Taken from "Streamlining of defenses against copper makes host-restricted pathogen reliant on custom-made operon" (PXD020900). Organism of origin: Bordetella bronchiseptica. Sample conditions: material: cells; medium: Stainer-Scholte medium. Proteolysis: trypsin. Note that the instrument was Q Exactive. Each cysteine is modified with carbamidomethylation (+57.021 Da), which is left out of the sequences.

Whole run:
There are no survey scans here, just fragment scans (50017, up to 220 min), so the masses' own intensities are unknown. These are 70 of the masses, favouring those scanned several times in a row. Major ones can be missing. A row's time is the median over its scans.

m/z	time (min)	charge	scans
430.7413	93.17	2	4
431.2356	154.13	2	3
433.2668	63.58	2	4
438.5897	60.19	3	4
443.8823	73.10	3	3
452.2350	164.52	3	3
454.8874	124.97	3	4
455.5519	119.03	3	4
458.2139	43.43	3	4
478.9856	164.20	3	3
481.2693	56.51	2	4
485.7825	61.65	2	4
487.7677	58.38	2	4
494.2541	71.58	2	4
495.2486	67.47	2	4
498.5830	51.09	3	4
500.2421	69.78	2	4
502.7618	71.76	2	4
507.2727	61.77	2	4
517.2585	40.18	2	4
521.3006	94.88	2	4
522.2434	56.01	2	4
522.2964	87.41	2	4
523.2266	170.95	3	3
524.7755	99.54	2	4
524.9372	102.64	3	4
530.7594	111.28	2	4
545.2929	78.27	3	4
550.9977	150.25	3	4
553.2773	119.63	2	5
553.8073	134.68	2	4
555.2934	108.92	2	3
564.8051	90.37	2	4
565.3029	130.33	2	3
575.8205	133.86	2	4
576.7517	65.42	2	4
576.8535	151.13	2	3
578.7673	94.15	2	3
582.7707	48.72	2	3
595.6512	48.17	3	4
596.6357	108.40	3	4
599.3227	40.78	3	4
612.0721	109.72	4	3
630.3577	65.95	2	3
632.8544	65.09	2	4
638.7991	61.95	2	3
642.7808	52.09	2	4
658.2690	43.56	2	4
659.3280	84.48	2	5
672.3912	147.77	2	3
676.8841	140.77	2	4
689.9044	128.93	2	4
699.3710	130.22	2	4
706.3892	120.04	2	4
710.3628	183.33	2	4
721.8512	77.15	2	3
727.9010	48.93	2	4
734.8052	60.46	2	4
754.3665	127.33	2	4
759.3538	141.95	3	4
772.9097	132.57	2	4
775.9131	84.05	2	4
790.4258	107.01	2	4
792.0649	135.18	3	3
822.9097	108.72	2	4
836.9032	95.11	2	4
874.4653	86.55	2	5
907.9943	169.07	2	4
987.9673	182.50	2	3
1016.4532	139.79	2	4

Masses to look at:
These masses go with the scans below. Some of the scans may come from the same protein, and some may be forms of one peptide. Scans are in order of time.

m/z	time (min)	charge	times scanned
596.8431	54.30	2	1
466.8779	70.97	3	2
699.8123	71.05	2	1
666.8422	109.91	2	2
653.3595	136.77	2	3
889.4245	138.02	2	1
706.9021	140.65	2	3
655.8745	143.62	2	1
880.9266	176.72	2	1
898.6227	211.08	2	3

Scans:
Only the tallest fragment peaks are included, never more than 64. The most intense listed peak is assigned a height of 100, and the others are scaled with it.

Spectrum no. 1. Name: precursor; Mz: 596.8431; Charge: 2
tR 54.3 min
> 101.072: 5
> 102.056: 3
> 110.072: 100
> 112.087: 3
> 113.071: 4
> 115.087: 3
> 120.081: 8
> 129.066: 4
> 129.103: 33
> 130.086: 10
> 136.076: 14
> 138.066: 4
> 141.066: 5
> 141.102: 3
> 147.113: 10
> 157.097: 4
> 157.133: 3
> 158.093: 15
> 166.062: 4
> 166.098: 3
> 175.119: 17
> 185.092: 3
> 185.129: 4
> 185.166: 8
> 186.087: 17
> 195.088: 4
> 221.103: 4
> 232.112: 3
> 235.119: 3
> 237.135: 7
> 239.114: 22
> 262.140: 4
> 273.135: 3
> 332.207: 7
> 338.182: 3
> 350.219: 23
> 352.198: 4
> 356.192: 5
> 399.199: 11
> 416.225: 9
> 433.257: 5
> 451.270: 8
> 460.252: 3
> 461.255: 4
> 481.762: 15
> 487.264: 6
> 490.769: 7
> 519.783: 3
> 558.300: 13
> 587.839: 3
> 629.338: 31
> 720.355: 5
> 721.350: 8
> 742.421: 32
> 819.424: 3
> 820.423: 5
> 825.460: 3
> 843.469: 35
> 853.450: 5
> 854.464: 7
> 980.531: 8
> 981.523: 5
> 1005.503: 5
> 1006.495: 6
Explained peaks:
110.072: immonium H
112.087: immonium R-NH3
157.133: int(IA-CO)
158.093: y1-NH3
175.119: y1
185.129: int(IA)
185.166: a2
221.103: int(HT-H2O)
237.135: int(VH)
239.114: int(HT)
332.207: b3-H2O
338.182: int(VHT)
350.219: b3
352.198: int(HTI)
399.199: y4-NH3
416.225: y4
433.257: b4-H2O
451.270: b4
481.762: y10-H2O++
487.264: y5
490.769: y10++
558.300: y6
587.839: p-H2O++
629.338: y7
742.421: y8
825.460: y9-H2O
843.469: y9
980.531: y10
Top candidate: IVHTIAAAPGSR
Certainty: 99%
From: DNA topoisomerase 4 subunit A (parC, A0A0H3LUX0)

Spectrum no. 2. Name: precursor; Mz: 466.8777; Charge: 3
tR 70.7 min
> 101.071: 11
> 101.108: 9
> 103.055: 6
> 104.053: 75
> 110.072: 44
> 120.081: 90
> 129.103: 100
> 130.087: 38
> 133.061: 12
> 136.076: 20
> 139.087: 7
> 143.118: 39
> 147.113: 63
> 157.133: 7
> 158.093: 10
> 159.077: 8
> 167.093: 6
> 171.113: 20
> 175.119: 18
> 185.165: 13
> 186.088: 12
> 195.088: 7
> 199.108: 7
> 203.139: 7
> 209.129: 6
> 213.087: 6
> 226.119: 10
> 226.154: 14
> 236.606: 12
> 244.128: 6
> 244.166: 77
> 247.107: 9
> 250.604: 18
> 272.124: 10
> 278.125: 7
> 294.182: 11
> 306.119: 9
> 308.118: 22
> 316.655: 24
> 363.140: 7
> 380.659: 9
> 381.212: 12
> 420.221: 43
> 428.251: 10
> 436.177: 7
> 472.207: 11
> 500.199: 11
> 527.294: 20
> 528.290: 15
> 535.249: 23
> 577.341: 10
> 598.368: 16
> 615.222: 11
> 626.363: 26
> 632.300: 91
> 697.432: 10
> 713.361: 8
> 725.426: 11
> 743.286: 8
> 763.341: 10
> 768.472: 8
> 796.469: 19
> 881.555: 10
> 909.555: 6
Explained peaks:
101.071: immonium Q
101.108: immonium K
110.072: immonium H
120.081: immonium F
129.103: y1-H2O
130.087: y1-NH3
147.113: y1
250.604: b5++
278.125: a3
294.182: y2
306.119: b3
308.118: b6++
363.140: b4
381.212: y3
436.177: b9++
472.207: a5
500.199: b5
615.222: b6
713.361: y6
743.286: b8
Top candidate: [Gln->pyro-Glu]-QGHGHDAGQFSFK
Certainty: 99%
From: DNA topoisomerase 4 subunit A (parC, A0A0H3LUX0)
Apparently also in the isolation window: LRDAAVVALKDPK [z=3] - y2 244.166, b5 527.294, b6 626.363, b7 725.426, b8 796.469, b9 909.555

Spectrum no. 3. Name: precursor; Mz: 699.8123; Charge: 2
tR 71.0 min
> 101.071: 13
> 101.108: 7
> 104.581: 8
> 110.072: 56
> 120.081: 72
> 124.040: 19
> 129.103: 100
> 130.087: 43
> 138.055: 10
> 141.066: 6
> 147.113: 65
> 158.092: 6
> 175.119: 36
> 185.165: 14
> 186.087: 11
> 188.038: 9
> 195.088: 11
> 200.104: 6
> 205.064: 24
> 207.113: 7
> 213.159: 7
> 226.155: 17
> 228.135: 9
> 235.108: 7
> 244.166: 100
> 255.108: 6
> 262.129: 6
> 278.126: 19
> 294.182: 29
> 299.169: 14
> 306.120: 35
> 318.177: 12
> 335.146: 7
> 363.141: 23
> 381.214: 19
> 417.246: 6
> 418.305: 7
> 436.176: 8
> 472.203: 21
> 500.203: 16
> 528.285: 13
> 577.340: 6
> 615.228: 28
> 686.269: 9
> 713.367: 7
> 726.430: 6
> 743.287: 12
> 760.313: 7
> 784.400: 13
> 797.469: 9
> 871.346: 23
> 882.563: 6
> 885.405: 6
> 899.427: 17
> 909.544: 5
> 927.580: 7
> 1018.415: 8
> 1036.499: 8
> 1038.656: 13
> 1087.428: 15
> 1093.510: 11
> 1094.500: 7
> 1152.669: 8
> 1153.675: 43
The same neutral mass as scan 2, in a different charge state and at about the same time. Recurring here: that scan's b5, b6, b8, b9++, y1, y2, y3 and y6.
Explained peaks:
101.071: immonium Q
101.108: immonium K
110.072: immonium H
120.081: immonium F
129.103: y1-H2O
130.087: y1-NH3
141.066: a2
147.113: y1
158.092: int(GQ-CO)
186.087: int(GQ)
195.088: int(GH)
207.113: int(FS-CO)
235.108: int(FS)
278.126: a3
294.182: y2
306.120: b3
335.146: a4
363.141: b4
381.214: y3
436.176: b9++
472.203: a5
500.203: b5
528.285: y4
615.228: b6
686.269: b7
713.367: y6
743.287: b8
784.400: y7
871.346: b9
899.427: y8
1018.415: b10
1087.428: b11-H2O
1093.510: y10
Top candidate: [Gln->pyro-Glu]-QGHGHDAGQFSFK
Certainty: 99%
From: DNA topoisomerase 4 subunit A (parC, A0A0H3LUX0)

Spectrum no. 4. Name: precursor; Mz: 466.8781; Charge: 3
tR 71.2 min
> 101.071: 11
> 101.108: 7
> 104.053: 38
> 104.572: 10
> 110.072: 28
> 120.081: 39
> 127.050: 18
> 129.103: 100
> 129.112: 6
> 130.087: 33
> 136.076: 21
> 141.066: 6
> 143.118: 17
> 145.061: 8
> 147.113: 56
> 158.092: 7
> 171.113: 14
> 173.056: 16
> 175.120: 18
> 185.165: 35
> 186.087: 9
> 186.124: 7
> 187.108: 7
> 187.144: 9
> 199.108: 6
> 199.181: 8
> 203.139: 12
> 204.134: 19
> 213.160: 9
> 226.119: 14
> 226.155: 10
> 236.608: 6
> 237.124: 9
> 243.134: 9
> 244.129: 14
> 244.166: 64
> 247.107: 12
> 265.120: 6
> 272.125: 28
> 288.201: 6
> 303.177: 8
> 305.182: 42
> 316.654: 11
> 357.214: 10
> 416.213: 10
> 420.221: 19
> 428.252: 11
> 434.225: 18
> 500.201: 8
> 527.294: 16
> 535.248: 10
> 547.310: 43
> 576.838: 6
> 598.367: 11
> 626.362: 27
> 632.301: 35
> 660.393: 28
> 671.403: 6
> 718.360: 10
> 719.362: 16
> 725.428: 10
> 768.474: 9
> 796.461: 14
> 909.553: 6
Explained peaks:
101.071: immonium Q
101.108: immonium K
110.072: immonium H
120.081: immonium F
129.103: y1-H2O
130.087: y1-NH3
141.066: a2
147.113: y1
500.201: b5
Top candidate: [Gln->pyro-Glu]-QGHGHDAGQFSFK
Certainty: 60%
From: DNA topoisomerase 4 subunit A (parC, A0A0H3LUX0), if the peptide is right
Apparently also in the isolation window: LRDAAVVALKDPK [z=3] - y2 244.166, b5 527.294, b6 626.362, b7 725.428, b9 909.553

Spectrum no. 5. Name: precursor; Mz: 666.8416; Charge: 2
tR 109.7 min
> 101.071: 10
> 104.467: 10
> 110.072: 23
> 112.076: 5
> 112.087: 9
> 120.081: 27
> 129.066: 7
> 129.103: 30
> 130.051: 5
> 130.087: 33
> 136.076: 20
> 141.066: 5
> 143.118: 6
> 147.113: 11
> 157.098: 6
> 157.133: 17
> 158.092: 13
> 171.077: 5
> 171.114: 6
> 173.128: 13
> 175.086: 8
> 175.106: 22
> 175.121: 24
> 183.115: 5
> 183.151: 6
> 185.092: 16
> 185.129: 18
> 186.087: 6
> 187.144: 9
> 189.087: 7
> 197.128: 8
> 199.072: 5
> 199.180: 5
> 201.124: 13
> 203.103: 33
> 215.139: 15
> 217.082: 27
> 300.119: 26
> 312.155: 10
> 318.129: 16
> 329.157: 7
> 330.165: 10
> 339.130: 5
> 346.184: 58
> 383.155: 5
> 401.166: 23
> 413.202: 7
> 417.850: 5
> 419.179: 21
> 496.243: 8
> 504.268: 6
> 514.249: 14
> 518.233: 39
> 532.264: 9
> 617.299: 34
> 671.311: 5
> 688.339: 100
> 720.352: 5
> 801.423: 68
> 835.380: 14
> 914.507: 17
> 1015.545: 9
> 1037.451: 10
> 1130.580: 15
Explained peaks:
112.087: immonium R-NH3
129.103: int(VG-CO)
143.118: int(AV-CO)
157.098: int(VG)
157.133: int(IA-CO)
158.092: y1-NH3
171.114: int(AV)
175.106: a2
175.121: y1
185.092: b2-H2O
185.129: int(IA)
187.144: int(TL-CO)
189.087: int(TD-CO)
197.128: int(TL-H2O)
199.072: int(TD-H2O)
203.103: b2
215.139: int(TL)
217.082: int(TD)
300.119: b3-H2O
312.155: int(DTL-H2O)
318.129: b3
329.157: y3-NH3
330.165: int(DTL)
346.184: y3
401.166: b4-H2O
419.179: b4
504.268: a5
514.249: b5-H2O
518.233: y5
532.264: b5
617.299: y6
671.311: y7-NH3
688.339: y7
801.423: y8
914.507: y9
1130.580: y11
Top candidate: TTDTLIAVGDNGR
Certainty: 99%
From: DNA topoisomerase 4 subunit A (parC, A0A0H3LUX0)

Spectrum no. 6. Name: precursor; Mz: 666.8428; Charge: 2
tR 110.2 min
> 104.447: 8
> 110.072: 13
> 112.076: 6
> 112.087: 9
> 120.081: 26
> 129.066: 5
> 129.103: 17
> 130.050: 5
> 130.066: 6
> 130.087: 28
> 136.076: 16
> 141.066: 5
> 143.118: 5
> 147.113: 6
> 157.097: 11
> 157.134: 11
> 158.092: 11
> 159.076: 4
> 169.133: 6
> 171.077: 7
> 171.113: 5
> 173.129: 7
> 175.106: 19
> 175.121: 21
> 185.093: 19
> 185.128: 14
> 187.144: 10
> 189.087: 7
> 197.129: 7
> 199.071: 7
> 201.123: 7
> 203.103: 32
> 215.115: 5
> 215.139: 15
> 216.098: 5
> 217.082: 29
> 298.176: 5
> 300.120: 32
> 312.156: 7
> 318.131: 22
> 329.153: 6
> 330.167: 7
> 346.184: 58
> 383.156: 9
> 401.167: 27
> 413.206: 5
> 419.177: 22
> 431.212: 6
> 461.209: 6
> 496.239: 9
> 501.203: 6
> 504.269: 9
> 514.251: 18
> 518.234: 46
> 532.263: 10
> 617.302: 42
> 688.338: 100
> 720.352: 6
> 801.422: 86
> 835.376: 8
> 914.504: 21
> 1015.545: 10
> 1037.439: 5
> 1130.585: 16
Same precursor as scan 5. Shared peaks include that scan's y1, y3, y5, y6, y7, y8, y9 and y11.
Explained peaks:
112.087: immonium R-NH3
129.103: int(VG-CO)
143.118: int(AV-CO)
157.097: int(VG)
157.134: int(IA-CO)
158.092: y1-NH3
171.113: int(AV)
175.106: a2
175.121: y1
185.093: b2-H2O
185.128: int(IA)
187.144: int(TL-CO)
189.087: int(TD-CO)
197.129: int(TL-H2O)
199.071: int(TD-H2O)
203.103: b2
215.115: y2-NH3
215.139: int(TL)
217.082: int(TD)
300.120: b3-H2O
312.156: int(DTL-H2O)
318.131: b3
329.153: y3-NH3
330.167: int(DTL)
346.184: y3
401.167: b4-H2O
419.177: b4
431.212: int(TDTL)
461.209: y4
501.203: y5-NH3
504.269: a5
514.251: b5-H2O
518.234: y5
532.263: b5
617.302: y6
688.338: y7
801.422: y8
914.504: y9
1015.545: y10
1130.585: y11
Top candidate: TTDTLIAVGDNGR
Certainty: 99%
From: DNA topoisomerase 4 subunit A (parC, A0A0H3LUX0)

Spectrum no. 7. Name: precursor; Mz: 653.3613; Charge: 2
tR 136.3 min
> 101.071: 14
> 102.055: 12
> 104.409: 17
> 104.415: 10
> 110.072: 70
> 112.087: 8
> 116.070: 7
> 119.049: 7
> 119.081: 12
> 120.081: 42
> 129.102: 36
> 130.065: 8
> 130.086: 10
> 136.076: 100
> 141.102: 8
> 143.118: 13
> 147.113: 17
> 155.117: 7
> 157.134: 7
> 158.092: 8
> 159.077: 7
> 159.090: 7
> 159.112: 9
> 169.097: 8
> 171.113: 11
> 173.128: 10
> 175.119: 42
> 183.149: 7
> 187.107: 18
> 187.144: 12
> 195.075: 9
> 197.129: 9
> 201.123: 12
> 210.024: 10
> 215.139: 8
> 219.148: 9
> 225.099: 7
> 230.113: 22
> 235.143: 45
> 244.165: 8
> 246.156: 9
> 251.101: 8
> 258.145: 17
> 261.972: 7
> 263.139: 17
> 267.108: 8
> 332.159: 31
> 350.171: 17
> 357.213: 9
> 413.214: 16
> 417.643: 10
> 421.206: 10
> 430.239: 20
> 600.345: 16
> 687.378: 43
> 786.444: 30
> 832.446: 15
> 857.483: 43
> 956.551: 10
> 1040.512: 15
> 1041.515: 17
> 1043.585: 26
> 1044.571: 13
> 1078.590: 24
Explained peaks:
112.087: immonium R-NH3
136.076: immonium Y
143.118: int(VA-CO)
158.092: y1-NH3
159.077: int(SA)
159.112: int(SV-CO)
169.097: int(SV-H2O)
171.113: int(VA)
175.119: y1
187.107: int(SV)
235.143: a2
246.156: y2
251.101: int(YS)
258.145: int(SVA)
263.139: b2
332.159: b3-H2O
350.171: b3
357.213: int(SVAV)
413.214: y4-NH3
421.206: int(YSVA)
430.239: y4
600.345: y6
687.378: y7
786.444: y8
857.483: y9
956.551: y10
1043.585: y11
Top candidate: VYSVAVSGLPSAR
Certainty: 99%
From: DNA topoisomerase 4 subunit A (parC, A0A0H3LUX0)

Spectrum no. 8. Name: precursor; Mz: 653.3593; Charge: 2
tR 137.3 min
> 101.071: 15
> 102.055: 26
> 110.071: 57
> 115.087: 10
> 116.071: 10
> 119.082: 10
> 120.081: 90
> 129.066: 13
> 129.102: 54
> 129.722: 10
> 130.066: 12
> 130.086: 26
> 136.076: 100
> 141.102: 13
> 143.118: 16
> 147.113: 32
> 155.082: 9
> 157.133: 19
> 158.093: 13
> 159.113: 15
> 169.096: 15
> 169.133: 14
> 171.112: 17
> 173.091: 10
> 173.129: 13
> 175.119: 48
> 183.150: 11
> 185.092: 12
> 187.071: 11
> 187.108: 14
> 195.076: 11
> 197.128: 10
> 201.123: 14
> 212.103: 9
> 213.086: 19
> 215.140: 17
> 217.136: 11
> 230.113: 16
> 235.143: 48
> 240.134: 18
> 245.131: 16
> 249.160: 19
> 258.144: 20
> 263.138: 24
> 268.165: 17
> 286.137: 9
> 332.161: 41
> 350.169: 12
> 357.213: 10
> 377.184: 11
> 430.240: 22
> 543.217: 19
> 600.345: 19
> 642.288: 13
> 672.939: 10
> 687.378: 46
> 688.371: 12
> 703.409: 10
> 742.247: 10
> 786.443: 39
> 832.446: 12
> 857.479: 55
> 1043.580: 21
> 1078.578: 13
Same precursor as scan 7. Shared peaks include scan 7's b3, y1, y4, y6, y7, y8, y9 and y11.
Explained peaks:
136.076: immonium Y
158.093: y1-NH3
175.119: y1
235.143: a2
240.134: int(SVA-H2O)
245.131: b2-H2O
258.144: int(SVA)
263.138: b2
268.165: int(GLP)
332.161: b3-H2O
350.169: b3
357.213: int(SVAV)
430.240: y4
600.345: y6
687.378: y7
688.371: b7-H2O
786.443: y8
857.479: y9
1043.580: y11
Top candidate: VYSVAVSGLPSAR
Certainty: 99%
From: DNA topoisomerase 4 subunit A (parC, A0A0H3LUX0)

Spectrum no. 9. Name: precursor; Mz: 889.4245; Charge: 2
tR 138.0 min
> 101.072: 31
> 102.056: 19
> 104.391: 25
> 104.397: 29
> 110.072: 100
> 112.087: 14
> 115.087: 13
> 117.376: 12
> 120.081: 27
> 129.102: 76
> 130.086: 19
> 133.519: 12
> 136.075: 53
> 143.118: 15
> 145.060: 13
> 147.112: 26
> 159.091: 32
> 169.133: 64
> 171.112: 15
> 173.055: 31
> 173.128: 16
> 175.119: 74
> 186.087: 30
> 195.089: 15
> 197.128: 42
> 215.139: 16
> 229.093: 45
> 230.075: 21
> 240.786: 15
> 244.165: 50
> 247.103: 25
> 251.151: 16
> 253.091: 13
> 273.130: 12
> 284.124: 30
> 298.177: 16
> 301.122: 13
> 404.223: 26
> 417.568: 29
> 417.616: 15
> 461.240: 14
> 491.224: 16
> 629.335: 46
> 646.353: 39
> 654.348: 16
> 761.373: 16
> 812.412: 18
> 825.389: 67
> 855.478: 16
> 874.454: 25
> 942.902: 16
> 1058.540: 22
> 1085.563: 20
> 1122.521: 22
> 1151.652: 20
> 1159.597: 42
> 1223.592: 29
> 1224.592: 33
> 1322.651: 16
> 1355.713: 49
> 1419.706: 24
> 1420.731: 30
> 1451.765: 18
Explained peaks:
101.072: immonium Q
102.056: immonium E
112.087: immonium R-NH3
145.060: a2
173.055: b2
175.119: y1
230.075: b3
404.223: y4
646.353: y6
761.373: y7
874.454: y8
1058.540: y10-CH4SO
1122.521: y10
1223.592: y11
1224.592: y11 13C
1322.651: y12
1355.713: y13-CH4SO
1419.706: y13
Top candidate: GDGQPVTTM[Oxidation]IDLEAGTR with an M+1 precursor
Certainty: 98%
From: DNA topoisomerase 4 subunit A (parC, A0A0H3LUX0)

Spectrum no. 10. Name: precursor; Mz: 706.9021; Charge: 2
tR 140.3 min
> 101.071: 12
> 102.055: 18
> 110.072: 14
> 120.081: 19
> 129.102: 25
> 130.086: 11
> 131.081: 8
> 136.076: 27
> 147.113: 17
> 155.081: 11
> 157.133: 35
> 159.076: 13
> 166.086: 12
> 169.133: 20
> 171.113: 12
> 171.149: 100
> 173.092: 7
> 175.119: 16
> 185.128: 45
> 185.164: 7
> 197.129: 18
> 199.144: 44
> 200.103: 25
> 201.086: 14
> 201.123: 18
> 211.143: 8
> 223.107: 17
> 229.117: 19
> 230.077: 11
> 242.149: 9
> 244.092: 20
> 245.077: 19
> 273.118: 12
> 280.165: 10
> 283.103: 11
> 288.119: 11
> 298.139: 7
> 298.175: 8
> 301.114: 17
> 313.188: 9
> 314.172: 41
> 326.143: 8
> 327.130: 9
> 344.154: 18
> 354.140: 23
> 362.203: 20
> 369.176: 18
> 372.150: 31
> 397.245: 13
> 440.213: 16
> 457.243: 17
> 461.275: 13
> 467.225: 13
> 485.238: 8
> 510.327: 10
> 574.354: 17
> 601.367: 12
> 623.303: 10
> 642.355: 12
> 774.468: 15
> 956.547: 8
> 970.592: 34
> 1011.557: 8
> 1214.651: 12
Explained peaks:
101.071: immonium Q
102.055: immonium E
129.102: y1-H2O
130.086: y1-NH3
147.113: y1
171.149: a2
199.144: b2
280.165: int(PVT-H2O)
298.175: int(PVT)
314.172: b3
362.203: y3
397.245: int(PVTV)
461.275: y4
510.327: int(PVTVI)
574.354: y5
774.468: y7
970.592: y9
1214.651: y11
Top candidate: VVDEPVTVIVSQK
Certainty: 99%
From: DNA topoisomerase 4 subunit A (parC, A0A0H3LUX0)

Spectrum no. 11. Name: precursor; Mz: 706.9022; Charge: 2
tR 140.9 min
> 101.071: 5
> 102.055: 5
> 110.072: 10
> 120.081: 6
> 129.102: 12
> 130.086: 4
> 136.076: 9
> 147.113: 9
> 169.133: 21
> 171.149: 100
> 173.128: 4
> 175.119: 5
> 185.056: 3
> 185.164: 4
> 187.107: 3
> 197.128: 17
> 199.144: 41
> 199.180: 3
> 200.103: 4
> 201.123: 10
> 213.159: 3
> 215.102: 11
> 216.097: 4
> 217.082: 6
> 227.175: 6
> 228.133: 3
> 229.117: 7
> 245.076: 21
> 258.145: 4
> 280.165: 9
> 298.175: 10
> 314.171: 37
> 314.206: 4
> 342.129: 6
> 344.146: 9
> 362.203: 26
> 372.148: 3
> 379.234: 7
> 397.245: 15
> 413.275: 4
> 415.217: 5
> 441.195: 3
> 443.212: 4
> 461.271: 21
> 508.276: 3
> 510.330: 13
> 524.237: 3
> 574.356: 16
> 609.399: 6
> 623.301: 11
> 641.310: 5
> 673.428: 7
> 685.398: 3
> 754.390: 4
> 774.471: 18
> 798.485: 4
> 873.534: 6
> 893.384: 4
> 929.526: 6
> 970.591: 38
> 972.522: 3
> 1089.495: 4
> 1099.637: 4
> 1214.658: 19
The same precursor as scan 10. Shared peaks include that scan's b3, y1, y3, y4, y5, y7, y9 and y11.
Explained peaks:
101.071: immonium Q
102.055: immonium E
129.102: y1-H2O
130.086: y1-NH3
147.113: y1
169.133: int(PV-CO)
171.149: a2
173.128: int(VT-CO)
185.164: int(VI-CO)
187.107: int(VS)
197.128: int(PV)
199.144: b2
201.123: int(VT)
213.159: int(VI)
215.102: int(VD)
216.097: int(SQ)
217.082: int(DE-CO)
245.076: int(DE)
258.145: y2-NH3
280.165: int(PVT-H2O)
298.175: int(PVT)
314.171: b3
314.206: int(TVI)
342.129: int(DEP)
344.146: int(VDE)
362.203: y3
397.245: int(PVTV)
413.275: int(VTVI)
415.217: a4
441.195: int(VDEP)
443.212: b4
461.271: y4
510.330: int(PVTVI)
574.356: y5
609.399: int(PVTVIV)
673.428: y6
774.471: y7
873.534: y8
970.591: y9
1099.637: y10
1214.658: y11
Top candidate: VVDEPVTVIVSQK
Certainty: 99%
From: DNA topoisomerase 4 subunit A (parC, A0A0H3LUX0)

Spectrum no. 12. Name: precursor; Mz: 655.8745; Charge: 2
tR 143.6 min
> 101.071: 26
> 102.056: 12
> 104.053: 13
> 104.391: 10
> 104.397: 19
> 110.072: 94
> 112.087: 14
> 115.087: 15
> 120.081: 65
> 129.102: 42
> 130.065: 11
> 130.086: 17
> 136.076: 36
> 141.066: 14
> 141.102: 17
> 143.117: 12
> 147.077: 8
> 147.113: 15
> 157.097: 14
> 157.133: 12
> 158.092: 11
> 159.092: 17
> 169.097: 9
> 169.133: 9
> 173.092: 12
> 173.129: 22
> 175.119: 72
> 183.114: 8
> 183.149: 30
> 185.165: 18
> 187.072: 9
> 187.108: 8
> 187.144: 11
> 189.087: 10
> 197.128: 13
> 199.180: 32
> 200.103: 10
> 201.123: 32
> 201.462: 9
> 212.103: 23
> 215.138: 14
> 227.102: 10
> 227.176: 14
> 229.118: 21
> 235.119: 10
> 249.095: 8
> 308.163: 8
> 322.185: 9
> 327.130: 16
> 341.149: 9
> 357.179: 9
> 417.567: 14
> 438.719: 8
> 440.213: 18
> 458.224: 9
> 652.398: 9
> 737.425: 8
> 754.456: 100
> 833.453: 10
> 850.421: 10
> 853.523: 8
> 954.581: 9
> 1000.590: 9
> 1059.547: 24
Explained peaks:
101.071: immonium Q
112.087: immonium R-NH3
158.092: y1-NH3
175.119: y1
200.103: int(GAA)
201.123: a2
229.118: b2
357.179: b3
440.213: b4-H2O
458.224: b4
737.425: y8-NH3
754.456: y8
853.523: y9
954.581: y10
Top candidate: LDQTVPIGAAGLR
Certainty: 90%
From: DNA topoisomerase 4 subunit A (parC, A0A0H3LUX0)

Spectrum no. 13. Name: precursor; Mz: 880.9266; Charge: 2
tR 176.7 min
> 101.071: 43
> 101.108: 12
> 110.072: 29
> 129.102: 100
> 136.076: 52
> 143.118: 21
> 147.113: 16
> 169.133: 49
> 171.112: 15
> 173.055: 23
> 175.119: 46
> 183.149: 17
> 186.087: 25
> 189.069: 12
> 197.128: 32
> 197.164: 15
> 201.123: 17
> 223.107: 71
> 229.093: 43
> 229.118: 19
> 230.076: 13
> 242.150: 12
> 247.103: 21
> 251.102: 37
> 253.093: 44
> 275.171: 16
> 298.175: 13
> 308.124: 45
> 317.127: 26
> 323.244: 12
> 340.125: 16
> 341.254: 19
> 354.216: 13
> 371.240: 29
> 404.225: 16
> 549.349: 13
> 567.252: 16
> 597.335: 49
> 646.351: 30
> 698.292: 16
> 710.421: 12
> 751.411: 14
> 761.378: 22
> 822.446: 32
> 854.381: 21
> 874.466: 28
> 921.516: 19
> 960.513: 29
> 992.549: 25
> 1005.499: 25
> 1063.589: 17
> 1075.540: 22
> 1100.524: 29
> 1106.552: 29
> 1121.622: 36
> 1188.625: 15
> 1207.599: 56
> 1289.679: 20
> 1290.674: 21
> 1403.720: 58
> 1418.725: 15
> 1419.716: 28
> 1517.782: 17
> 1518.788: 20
Explained peaks:
101.071: immonium Q
173.055: b2
175.119: y1
230.076: b3
298.175: int(PVT)
340.125: b4-H2O
404.225: y4
646.351: y6
761.378: y7
874.466: y8
1005.499: y9
1106.552: y10
1207.599: y11
1403.720: y13
Top candidate: GDGQPVTTMIDLEAGTR
Certainty: 99%
From: DNA topoisomerase 4 subunit A (parC, A0A0H3LUX0)

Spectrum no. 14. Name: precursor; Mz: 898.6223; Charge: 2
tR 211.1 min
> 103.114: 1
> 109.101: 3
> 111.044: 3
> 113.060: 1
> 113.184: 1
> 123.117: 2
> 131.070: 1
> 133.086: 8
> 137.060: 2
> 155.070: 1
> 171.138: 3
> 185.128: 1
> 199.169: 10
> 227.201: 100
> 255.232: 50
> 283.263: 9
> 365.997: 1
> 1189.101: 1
Explained peaks: none made
Top candidate: no confident match

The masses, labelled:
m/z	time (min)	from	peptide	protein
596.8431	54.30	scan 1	IVHTIAAAPGSR	parC
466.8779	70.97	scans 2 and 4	[Gln->pyro-Glu]-QGHGHDAGQFSFK	parC
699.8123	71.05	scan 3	[Gln->pyro-Glu]-QGHGHDAGQFSFK	parC
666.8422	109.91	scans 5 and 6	TTDTLIAVGDNGR	parC
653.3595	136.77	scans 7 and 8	VYSVAVSGLPSAR	parC
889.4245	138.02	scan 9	GDGQPVTTM[Oxidation]IDLEAGTR with an M+1 precursor	parC
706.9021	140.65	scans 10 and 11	VVDEPVTVIVSQK	parC
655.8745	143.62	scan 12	LDQTVPIGAAGLR	parC
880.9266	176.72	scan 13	GDGQPVTTMIDLEAGTR	parC
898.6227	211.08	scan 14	unassigned	-

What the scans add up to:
- Scans 1, 2, 3, 5, 6, 7, 8, 9, 10, 11, 12 and 13: 7 peptides of DNA topoisomerase 4 subunit A (parC, A0A0H3LUX0). These scans cover residues 527-539, 546-558, 571-625 and 713-725 of its 771 residues. Scan 4 may belong here too.